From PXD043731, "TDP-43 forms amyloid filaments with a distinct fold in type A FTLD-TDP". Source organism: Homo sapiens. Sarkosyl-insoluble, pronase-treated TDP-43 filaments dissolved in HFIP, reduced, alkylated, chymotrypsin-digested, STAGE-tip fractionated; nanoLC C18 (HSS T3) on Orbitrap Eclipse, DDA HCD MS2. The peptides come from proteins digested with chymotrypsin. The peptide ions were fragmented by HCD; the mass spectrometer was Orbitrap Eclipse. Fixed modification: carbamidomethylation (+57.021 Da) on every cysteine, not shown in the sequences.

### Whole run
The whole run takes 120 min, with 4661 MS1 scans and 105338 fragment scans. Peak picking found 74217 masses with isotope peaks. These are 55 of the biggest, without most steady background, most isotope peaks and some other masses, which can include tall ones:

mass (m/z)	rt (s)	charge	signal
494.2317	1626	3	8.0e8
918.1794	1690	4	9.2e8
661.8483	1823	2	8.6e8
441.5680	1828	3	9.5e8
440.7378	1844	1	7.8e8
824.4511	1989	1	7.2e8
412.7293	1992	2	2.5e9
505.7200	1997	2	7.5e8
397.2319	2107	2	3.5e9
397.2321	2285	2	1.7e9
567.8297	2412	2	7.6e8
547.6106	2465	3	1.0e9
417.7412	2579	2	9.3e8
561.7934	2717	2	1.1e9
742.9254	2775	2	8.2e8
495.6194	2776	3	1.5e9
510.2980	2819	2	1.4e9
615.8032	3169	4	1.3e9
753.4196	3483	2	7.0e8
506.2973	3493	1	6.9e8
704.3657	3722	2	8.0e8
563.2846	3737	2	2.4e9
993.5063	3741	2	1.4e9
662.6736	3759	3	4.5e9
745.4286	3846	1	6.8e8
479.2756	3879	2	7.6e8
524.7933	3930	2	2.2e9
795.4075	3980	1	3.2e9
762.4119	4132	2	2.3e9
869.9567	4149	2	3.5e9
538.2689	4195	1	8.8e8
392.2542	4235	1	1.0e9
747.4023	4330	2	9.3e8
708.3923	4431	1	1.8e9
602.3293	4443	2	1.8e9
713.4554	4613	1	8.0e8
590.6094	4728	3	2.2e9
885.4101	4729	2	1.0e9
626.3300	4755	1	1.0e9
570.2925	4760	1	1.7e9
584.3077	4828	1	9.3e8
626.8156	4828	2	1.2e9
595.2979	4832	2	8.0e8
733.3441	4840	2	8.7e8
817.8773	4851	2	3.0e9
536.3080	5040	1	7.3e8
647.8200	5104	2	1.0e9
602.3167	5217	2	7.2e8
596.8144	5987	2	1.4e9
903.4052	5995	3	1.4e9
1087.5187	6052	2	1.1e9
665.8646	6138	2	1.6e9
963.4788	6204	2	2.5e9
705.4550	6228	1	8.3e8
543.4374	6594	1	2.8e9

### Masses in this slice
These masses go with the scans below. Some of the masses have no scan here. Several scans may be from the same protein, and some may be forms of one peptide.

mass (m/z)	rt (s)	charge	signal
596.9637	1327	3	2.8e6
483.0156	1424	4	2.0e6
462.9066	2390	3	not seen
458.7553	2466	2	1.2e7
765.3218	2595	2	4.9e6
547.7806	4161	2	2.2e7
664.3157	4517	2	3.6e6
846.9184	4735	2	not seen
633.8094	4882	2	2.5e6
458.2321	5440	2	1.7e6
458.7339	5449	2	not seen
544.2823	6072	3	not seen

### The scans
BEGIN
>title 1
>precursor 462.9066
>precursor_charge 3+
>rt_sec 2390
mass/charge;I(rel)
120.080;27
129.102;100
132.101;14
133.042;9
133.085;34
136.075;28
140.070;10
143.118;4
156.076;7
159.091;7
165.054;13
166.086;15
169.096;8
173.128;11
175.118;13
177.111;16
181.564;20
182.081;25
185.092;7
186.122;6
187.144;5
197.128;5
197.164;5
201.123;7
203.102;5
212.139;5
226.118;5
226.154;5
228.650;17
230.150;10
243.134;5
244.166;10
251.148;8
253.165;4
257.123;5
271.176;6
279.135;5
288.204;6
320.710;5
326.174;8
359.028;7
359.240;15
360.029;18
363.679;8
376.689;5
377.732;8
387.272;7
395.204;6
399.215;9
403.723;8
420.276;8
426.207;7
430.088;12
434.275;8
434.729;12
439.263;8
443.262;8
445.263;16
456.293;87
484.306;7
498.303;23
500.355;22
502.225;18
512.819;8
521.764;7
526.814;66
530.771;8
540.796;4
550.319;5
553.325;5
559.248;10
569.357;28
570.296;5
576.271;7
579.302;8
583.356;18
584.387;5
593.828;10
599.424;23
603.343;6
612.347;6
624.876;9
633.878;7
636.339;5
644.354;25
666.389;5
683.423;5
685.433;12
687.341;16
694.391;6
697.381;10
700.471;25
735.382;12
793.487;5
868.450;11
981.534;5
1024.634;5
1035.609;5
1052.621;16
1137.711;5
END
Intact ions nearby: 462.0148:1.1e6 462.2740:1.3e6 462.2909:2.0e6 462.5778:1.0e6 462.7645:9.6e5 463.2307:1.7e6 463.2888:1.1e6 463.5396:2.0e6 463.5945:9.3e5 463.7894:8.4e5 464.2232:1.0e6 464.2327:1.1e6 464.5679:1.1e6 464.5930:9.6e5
Peak identities:
m/z 132.101: y1+ +L
m/z 129.102: b2++ +KK
m/z 443.262: b4+ +AD
m/z 399.215: b7++ +PQE
m/z 868.450: b8+ +A
m/z 434.729: b8++
m/z 981.534: b9+ +I
m/z 502.225: y4-NH3+
m/z 326.174: b6-NH3++
m/z 133.042: Imm-C(cam)
Best candidate: KKADPQEAINCL (90%)

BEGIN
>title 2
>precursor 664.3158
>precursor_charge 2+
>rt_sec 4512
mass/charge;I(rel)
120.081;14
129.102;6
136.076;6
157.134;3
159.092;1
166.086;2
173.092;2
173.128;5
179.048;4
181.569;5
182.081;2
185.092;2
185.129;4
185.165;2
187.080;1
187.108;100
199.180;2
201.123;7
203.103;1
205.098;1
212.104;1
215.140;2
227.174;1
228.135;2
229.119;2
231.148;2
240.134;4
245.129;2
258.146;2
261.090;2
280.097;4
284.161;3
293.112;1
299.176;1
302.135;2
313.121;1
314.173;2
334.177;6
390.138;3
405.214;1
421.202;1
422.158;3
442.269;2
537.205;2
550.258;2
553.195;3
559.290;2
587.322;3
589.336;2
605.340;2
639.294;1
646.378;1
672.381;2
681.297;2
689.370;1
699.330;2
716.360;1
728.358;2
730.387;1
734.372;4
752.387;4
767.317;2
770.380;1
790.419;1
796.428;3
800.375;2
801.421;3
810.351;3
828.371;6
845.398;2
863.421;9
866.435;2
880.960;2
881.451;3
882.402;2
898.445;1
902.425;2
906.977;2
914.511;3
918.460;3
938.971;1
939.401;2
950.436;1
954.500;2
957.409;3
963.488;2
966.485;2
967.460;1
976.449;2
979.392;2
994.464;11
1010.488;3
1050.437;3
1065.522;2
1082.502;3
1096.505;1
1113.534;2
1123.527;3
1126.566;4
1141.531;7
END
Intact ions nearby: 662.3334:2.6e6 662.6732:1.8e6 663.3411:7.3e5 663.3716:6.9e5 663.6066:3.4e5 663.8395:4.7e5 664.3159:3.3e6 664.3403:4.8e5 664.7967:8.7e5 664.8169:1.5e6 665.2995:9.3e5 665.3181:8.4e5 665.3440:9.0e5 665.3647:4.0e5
Peak identities:
m/z 187.108: y2+ +PA
m/z 334.177: y3+ +F
m/z 185.129: b2+ +AL
m/z 314.173: b3+ +E
m/z 442.269: b4+ +K
m/z 605.340: b5+ +Y
m/z 734.372: b6+ +E
m/z 863.421: b7+ +E
m/z 994.464: b8+ +M
m/z 1141.531: b9+ +F
m/z 587.322: b5-H2O+
m/z 716.360: b6-H2O+
m/z 845.398: b7-H2O+
m/z 976.449: b8-H2O+
m/z 1123.527: b9-H2O+
m/z 157.134: a2+
m/z 1113.534: a9+
m/z 240.134: internal EK-H2O
m/z 245.129: internal FP
m/z 258.146: internal EK
m/z 261.090: internal EM
m/z 390.138: internal EEM
m/z 422.158: internal YEE
m/z 537.205: internal EEMF
m/z 550.258: internal EKYE
m/z 120.081: Imm-F
m/z 136.076: Imm-Y
Best candidate: ALEKYEEMFPA (99%)

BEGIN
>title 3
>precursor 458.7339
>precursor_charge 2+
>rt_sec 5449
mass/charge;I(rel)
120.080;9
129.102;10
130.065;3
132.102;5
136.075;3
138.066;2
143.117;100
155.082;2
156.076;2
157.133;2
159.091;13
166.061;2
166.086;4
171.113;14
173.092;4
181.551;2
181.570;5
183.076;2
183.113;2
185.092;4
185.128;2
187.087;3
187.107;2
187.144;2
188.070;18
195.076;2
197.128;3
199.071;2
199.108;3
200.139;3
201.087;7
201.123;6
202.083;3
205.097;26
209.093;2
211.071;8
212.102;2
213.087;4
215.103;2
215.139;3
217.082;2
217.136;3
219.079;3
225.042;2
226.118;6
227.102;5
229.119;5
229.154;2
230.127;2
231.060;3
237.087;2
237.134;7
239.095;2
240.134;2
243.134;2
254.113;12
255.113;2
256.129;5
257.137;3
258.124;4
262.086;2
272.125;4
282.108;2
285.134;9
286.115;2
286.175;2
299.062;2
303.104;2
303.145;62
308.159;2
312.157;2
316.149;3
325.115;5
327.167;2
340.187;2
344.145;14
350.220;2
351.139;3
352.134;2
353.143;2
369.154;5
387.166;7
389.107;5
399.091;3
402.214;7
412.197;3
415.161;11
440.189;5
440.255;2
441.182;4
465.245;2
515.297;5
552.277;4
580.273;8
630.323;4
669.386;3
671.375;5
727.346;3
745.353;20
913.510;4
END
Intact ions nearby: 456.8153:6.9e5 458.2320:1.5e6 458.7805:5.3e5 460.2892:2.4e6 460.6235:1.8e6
Peak identities:
m/z 166.086: y1+ +F
m/z 303.145: y2+ +H
m/z 402.214: y3+ +V
m/z 515.297: y4+ +L
m/z 630.323: y5+ +D
m/z 745.353: y6+ +D
m/z 171.113: b2+ +GI
m/z 285.134: y2-H2O+
m/z 727.346: y6-H2O+
m/z 143.117: a2+
m/z 344.145: internal IDD
m/z 350.220: internal LVH
m/z 465.245: internal DLVH
m/z 120.080: Imm-F
Best candidate: GIDDLVHF selected as M+1 (99%)

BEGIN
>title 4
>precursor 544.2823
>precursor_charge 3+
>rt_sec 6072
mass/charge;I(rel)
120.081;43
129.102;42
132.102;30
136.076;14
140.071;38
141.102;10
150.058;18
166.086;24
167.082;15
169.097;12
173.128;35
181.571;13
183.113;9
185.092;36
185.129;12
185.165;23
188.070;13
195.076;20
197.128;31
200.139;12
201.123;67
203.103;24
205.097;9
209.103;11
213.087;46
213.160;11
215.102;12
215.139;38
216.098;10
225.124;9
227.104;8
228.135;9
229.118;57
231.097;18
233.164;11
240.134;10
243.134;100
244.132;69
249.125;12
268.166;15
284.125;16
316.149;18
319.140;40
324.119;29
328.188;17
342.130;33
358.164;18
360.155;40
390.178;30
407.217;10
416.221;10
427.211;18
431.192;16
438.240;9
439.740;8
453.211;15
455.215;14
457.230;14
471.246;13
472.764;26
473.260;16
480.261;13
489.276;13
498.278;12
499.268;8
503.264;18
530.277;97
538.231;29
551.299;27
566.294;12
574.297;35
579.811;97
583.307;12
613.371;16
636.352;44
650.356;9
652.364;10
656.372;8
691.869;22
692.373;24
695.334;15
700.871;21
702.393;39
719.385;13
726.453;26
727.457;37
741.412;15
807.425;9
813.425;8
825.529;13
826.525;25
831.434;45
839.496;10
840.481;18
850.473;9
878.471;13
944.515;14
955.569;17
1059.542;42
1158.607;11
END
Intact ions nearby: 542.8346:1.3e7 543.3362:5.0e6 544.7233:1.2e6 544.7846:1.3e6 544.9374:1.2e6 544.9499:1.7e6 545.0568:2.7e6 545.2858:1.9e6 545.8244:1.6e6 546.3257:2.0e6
Peak identities:
m/z 319.140: y2+ +HY
m/z 390.178: y3+ +A
m/z 503.264: y4+ +I
m/z 574.297: y5+ +A
m/z 702.393: y6+ +K
m/z 831.434: y7+ +E
m/z 416.221: y7++
m/z 944.515: y8+ +I
m/z 472.764: y8++
m/z 1059.542: y9+ +D
m/z 530.277: y9++
m/z 1158.607: y10+ +V
m/z 579.811: y10++
m/z 636.352: y11++ +L
m/z 700.871: y12++ +E
m/z 231.097: b2+ +ET
m/z 813.425: y7-H2O+
m/z 407.217: y7-H2O++
m/z 691.869: y12-H2O++
m/z 213.087: b2-H2O+
m/z 342.130: b3-H2O+
m/z 455.215: b4-H2O+
m/z 203.103: a2+
m/z 328.188: internal LVD
m/z 457.230: internal ELVD
m/z 136.076: Imm-Y
m/z 692.373: y12-H2O++ isotope
Best candidate: ETELVDIEKAIAHY (99%)

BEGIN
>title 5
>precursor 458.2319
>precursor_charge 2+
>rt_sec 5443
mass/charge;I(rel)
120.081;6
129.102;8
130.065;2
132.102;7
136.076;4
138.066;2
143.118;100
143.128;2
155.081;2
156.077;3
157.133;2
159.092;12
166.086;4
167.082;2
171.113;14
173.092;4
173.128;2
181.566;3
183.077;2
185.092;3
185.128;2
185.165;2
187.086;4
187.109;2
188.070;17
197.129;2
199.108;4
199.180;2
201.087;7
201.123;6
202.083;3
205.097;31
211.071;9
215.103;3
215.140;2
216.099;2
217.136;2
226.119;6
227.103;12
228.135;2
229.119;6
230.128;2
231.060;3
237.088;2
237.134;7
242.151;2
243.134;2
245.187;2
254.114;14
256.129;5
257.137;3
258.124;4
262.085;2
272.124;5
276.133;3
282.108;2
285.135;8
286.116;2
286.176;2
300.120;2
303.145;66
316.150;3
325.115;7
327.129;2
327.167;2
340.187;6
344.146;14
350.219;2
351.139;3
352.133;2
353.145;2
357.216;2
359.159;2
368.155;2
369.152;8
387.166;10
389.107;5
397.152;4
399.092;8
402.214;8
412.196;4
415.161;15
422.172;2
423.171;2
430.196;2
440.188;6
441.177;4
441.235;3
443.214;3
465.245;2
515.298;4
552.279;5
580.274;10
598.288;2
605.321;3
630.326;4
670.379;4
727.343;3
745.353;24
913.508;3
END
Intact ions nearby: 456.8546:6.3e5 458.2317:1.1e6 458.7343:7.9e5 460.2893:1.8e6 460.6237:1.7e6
Peak identities:
m/z 166.086: y1+ +F
m/z 303.145: y2+ +H
m/z 402.214: y3+ +V
m/z 515.298: y4+ +L
m/z 630.326: y5+ +D
m/z 745.353: y6+ +D
m/z 171.113: b2+ +GI
m/z 285.135: y2-H2O+
m/z 727.343: y6-H2O+
m/z 143.118: a2+
m/z 344.146: internal IDD
m/z 350.219: internal LVH
m/z 443.214: internal DDLV
m/z 465.245: internal DLVH
m/z 120.081: Imm-F
Best candidate: GIDDLVHF (99%)

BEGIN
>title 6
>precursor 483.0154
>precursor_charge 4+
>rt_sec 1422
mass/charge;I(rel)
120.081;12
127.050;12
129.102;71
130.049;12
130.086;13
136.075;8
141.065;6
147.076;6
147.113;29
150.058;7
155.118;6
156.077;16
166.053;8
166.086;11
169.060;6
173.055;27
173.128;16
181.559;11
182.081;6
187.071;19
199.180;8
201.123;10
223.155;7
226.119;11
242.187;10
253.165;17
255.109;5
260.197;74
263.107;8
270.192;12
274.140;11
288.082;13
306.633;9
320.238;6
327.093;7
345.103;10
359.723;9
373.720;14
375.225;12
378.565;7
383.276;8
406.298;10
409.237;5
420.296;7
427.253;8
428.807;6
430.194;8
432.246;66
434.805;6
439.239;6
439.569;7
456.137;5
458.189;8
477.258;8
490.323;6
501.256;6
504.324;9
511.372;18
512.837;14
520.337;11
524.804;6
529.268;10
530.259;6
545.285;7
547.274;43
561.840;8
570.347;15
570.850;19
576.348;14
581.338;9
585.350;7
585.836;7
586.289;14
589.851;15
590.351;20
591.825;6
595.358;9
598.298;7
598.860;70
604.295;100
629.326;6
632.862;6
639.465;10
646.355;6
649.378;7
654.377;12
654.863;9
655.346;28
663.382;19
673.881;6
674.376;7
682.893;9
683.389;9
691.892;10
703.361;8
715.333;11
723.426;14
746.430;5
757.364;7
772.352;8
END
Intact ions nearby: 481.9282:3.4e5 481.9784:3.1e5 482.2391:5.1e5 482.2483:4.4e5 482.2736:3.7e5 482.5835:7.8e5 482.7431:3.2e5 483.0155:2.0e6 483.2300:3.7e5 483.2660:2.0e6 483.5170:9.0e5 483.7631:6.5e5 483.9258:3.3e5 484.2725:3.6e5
Peak identities:
m/z 147.113: y1+ +K
m/z 260.197: y2+ +L
m/z 375.225: y3+ +D
m/z 432.246: y4+ +G
m/z 547.274: y5+ +D
m/z 274.140: y5++
m/z 604.295: y6+ +G
m/z 270.192: b2+ +LR
m/z 383.276: b3+ +I
m/z 511.372: b4+ +K
m/z 639.465: b5+ +K
m/z 320.238: b5++
m/z 420.296: b7++ +SI
m/z 512.837: b9++ +QG
m/z 570.347: b10++ +D
m/z 598.860: b11++ +G
m/z 663.382: b12++ +E
m/z 691.892: b13++ +G
m/z 129.102: y1-H2O+
m/z 130.086: y1-NH3+
m/z 242.187: y2-H2O+
m/z 529.268: y5-H2O+
m/z 586.289: y6-H2O+
m/z 715.333: y7-H2O+
m/z 772.352: y8-H2O+
m/z 253.165: b2-NH3+
m/z 504.324: b9-NH3++
m/z 561.840: b10-NH3++
m/z 589.851: b11-H2O++
m/z 590.351: b11-NH3++
m/z 654.377: b12-H2O++
m/z 654.863: b12-NH3++
m/z 682.893: b13-H2O++
m/z 169.060: internal GE-H2O
m/z 173.055: internal GD
m/z 173.128: internal SI-CO
m/z 187.071: internal GE
m/z 201.123: internal SI
m/z 288.082: internal DGD
m/z 345.103: internal GDGD
m/z 570.850: b10++ isotope
m/z 683.389: b13-H2O++ isotope
Best candidate: LRIKKSIQGDGEGDGDLK (99%)

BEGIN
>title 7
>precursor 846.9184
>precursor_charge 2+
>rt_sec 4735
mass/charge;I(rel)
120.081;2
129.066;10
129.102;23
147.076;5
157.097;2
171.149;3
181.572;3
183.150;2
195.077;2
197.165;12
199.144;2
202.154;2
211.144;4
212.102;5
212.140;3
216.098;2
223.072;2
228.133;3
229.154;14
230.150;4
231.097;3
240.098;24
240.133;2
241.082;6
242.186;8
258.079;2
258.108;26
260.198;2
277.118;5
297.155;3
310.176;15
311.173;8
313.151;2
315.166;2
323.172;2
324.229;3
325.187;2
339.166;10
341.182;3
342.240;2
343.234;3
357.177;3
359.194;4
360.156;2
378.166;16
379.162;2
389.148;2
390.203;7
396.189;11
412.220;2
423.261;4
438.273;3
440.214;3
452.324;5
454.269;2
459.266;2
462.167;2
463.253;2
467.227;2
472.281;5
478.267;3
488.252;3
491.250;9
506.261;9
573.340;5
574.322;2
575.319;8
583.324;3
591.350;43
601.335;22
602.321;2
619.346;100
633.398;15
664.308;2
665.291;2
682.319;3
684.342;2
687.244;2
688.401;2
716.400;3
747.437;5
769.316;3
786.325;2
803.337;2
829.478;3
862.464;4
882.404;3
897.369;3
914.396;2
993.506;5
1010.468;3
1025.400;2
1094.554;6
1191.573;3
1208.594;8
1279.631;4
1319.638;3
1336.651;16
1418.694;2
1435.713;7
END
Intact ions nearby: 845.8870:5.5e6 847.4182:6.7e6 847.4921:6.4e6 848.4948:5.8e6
Peak identities:
m/z 310.176: y2+ +KY
m/z 423.261: y3+ +L
m/z 633.398: y5+ +PL
m/z 747.437: y6+ +N
m/z 862.464: y7+ +D
m/z 993.506: y8+ +M
m/z 1094.554: y9+ +T
m/z 1208.594: y10+ +N
m/z 1279.631: y11+ +A
m/z 1336.651: y12+ +G
m/z 1435.713: y13+ +V
m/z 258.108: b2+ +EQ
m/z 357.177: b3+ +V
m/z 488.252: y8-H2O++
m/z 1191.573: y10-NH3+
m/z 1319.638: y12-NH3+
m/z 1418.694: y13-NH3+
m/z 240.098: b2-H2O+
m/z 241.082: b2-NH3+
m/z 339.166: b3-H2O+
m/z 396.189: b4-H2O+
m/z 467.227: b5-H2O+
m/z 682.319: b7-H2O+
m/z 228.133: internal VGA
m/z 324.229: internal PLL
m/z 325.187: internal NPL
m/z 438.273: internal NPLL
m/z 440.214: internal DNPL
m/z 452.324: internal PLLK
m/z 462.167: internal NTMD
Best candidate: EQVGANTMDNPLLKY (99%)

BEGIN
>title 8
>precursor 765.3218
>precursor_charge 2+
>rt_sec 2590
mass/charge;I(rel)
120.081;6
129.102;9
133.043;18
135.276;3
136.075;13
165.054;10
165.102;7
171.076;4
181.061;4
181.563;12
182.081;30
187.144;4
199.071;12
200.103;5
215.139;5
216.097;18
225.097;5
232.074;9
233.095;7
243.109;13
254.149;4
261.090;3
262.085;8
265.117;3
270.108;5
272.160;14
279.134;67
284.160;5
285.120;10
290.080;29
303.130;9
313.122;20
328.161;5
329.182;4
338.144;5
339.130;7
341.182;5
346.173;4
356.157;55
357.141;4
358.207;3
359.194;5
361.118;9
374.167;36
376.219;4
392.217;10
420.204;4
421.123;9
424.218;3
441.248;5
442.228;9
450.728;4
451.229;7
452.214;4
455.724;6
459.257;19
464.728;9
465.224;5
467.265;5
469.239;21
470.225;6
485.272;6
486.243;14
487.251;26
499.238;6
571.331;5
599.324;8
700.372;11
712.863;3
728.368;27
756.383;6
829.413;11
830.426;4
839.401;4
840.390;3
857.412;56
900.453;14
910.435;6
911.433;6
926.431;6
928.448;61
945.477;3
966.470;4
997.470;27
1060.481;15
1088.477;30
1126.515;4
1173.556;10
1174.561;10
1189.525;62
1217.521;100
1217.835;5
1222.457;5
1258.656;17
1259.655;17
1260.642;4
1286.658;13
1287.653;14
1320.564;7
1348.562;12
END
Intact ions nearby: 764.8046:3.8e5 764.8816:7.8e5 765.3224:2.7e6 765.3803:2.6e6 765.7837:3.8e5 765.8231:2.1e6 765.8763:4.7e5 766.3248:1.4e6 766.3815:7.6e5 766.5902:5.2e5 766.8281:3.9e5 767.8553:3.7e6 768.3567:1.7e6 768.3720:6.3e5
Peak identities:
m/z 182.081: y1+ +Y
m/z 313.122: y2+ +M
m/z 486.243: b5+
m/z 599.324: b6+ +I
m/z 728.368: b7+ +E
m/z 857.412: b8+ +E
m/z 928.448: b9+ +A
m/z 464.728: b9++
m/z 1088.477: b10+ +C
m/z 1217.521: b11+ +E
m/z 1348.562: b12+ +M
m/z 839.401: b8-H2O+
m/z 840.390: b8-NH3+
m/z 420.204: b8-H2O++
m/z 910.435: b9-H2O+
m/z 455.724: b9-H2O++
m/z 571.331: a6+
m/z 700.372: a7+
m/z 829.413: a8+
m/z 900.453: a9+
m/z 1060.481: a10+
m/z 1189.525: a11+
m/z 1320.564: a12+
m/z 361.118: internal EAC
m/z 421.123: internal CEM
m/z 133.043: Imm-C(cam)
m/z 136.075: Imm-Y
m/z 911.433: b9-H2O+ isotope
Best candidate: GGNTRIEEACEMY (99%)

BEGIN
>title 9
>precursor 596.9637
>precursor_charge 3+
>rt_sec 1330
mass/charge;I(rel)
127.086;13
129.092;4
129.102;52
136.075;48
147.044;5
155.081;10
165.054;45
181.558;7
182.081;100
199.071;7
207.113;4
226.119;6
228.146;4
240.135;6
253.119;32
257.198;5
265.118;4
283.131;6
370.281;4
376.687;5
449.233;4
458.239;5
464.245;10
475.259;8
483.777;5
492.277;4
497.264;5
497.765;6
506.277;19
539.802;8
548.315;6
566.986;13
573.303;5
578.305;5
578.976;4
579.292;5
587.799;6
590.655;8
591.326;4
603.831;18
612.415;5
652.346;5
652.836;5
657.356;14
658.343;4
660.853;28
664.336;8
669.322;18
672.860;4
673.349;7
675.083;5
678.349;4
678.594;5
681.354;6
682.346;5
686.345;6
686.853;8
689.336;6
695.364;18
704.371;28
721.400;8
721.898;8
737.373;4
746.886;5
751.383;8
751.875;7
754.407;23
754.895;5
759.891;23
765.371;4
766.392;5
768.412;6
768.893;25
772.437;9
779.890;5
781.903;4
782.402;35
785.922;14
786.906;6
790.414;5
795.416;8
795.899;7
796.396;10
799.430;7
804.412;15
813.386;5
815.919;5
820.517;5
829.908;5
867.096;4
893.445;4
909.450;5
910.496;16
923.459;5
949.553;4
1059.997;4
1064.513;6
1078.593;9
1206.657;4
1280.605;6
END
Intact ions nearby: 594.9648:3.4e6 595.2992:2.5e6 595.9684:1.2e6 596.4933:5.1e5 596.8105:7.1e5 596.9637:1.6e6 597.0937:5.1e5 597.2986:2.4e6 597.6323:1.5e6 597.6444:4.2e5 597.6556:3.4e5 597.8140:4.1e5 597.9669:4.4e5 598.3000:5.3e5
Peak identities:
m/z 182.081: y1+ +Y
m/z 253.119: y2+ +A
m/z 257.198: b2+ +KK
m/z 129.102: b2++
m/z 370.281: b3+ +L
m/z 612.415: b5+ +LE
m/z 820.517: b7+ +AH
m/z 949.553: b8+ +E
m/z 1078.593: b9+ +E
m/z 539.802: b9++
m/z 1206.657: b10+ +Q
m/z 603.831: b10++
m/z 660.853: b11++ +N
m/z 704.371: b12++ +S
m/z 768.893: b13++ +E
m/z 804.412: b14++ +A
m/z 652.346: b11-NH3++
m/z 695.364: b12-H2O++
m/z 759.891: b13-H2O++
m/z 795.416: b14-H2O++
m/z 795.899: b14-NH3++
m/z 136.075: Imm-Y
m/z 796.396: b14-NH3++ isotope
Best candidate: KKLLEAHEEQNSEAY (99%)

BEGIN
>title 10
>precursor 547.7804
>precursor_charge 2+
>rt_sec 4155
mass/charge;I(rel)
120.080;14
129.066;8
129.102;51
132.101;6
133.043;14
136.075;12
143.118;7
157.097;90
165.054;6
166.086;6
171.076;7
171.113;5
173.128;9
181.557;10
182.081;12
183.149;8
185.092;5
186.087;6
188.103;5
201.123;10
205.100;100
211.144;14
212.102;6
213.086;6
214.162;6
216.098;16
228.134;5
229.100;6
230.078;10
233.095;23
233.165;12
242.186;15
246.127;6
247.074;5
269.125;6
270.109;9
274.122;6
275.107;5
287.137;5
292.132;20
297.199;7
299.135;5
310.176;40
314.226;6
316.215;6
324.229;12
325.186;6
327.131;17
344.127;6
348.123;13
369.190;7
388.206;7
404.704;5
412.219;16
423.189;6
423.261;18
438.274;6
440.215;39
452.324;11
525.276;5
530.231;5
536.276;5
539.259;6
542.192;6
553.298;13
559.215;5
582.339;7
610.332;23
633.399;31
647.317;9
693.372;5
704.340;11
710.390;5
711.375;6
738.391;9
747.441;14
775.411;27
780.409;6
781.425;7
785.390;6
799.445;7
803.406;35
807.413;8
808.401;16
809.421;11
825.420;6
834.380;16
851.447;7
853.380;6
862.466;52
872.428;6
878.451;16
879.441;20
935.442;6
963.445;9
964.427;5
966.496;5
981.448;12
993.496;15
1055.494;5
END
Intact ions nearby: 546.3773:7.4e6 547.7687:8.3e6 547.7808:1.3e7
Against scan 7, this peptide measures about 598.28 Da lighter. The peaks in common include scan 7's y2+, y3+, y5+, y6+ and y7+.
Peak identities:
m/z 182.081: y1+ +Y
m/z 310.176: y2+ +K
m/z 423.261: y3+ +L
m/z 633.399: y5+ +PL
m/z 747.441: y6+ +N
m/z 862.466: y7+ +D
m/z 233.095: b2+ +TM
m/z 348.123: b3+ +D
m/z 559.215: b5+ +NP
m/z 785.390: b7+ +LL
m/z 542.192: b5-NH3+
m/z 205.100: a2+
m/z 324.229: internal PLL
m/z 325.186: internal NPL
m/z 327.131: internal DNP
m/z 438.274: internal NPLL
m/z 440.215: internal DNPL
m/z 452.324: internal PLLK
m/z 136.075: Imm-Y
Best candidate: TMDNPLLKY (99%)

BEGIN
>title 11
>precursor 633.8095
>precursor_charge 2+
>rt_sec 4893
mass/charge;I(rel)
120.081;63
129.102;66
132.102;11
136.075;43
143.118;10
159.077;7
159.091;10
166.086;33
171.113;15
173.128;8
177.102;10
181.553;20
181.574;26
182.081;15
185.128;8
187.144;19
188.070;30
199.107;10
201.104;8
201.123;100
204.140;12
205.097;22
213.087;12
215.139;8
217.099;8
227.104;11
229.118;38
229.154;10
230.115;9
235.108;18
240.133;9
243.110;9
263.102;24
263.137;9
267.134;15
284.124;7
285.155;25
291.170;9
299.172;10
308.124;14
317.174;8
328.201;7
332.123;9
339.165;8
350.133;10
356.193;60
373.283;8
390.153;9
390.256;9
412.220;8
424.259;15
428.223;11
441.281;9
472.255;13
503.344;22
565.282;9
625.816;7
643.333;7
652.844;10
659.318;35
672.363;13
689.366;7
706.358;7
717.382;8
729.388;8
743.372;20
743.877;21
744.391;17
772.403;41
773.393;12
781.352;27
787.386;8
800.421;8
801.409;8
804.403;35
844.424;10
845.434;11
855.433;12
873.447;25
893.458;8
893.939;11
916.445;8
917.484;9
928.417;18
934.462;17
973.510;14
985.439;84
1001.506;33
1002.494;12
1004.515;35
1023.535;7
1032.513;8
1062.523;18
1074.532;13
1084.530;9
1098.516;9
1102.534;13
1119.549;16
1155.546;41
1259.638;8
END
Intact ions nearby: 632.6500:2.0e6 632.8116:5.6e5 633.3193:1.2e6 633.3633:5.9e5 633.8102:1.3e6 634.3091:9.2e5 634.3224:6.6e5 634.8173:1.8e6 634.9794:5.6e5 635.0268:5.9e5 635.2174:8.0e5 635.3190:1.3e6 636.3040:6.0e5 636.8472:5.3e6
Peak identities:
m/z 205.097: y1+ +W
m/z 804.403: y6+
m/z 917.484: y7+ +I
m/z 1004.515: y8+ +S
m/z 1119.549: y9+ +D
m/z 263.102: b2+ +FD
m/z 350.133: b3+ +S
m/z 706.358: b6+ +ISR
m/z 934.462: b8+ +LD
m/z 1062.523: b9+ +Q
m/z 332.123: b3-H2O+
m/z 916.445: b8-H2O+
m/z 235.108: a2+
m/z 120.081: Imm-F
m/z 159.091: Imm-W
Best candidate: FDSISRLDQW (98%)

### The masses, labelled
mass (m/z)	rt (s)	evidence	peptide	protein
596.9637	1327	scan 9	KKLLEAHEEQNSEAY	NAPB
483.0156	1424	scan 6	LRIKKSIQGDGEGDGDLK	NAPB
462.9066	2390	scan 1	KKADPQEAINCL	NAPB (or a close relative)
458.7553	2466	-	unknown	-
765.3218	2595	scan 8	GGNTRIEEACEMY	NAPB
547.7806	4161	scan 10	TMDNPLLKY	NAPB
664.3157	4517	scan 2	ALEKYEEMFPA	NAPB
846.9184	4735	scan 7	EQVGANTMDNPLLKY	NAPB
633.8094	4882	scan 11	FDSISRLDQW	NAPB
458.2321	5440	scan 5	GIDDLVHF	DHX15
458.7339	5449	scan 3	GIDDLVHF selected as M+1	DHX15
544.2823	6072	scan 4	ETELVDIEKAIAHY	NAPB (or a close relative)

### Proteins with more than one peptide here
- Scans 1, 2, 4, 6, 7, 8, 9, 10 and 11: 9 peptides of Beta-soluble NSF attachment protein (NAPB, Q9H115). These scans cover residues 33-45, 93-104, 132-145, 186-200, 224-234, 245-259, 266-275 and 281-298 of its 298 residues. 2 of the peptides could also come from a close relative.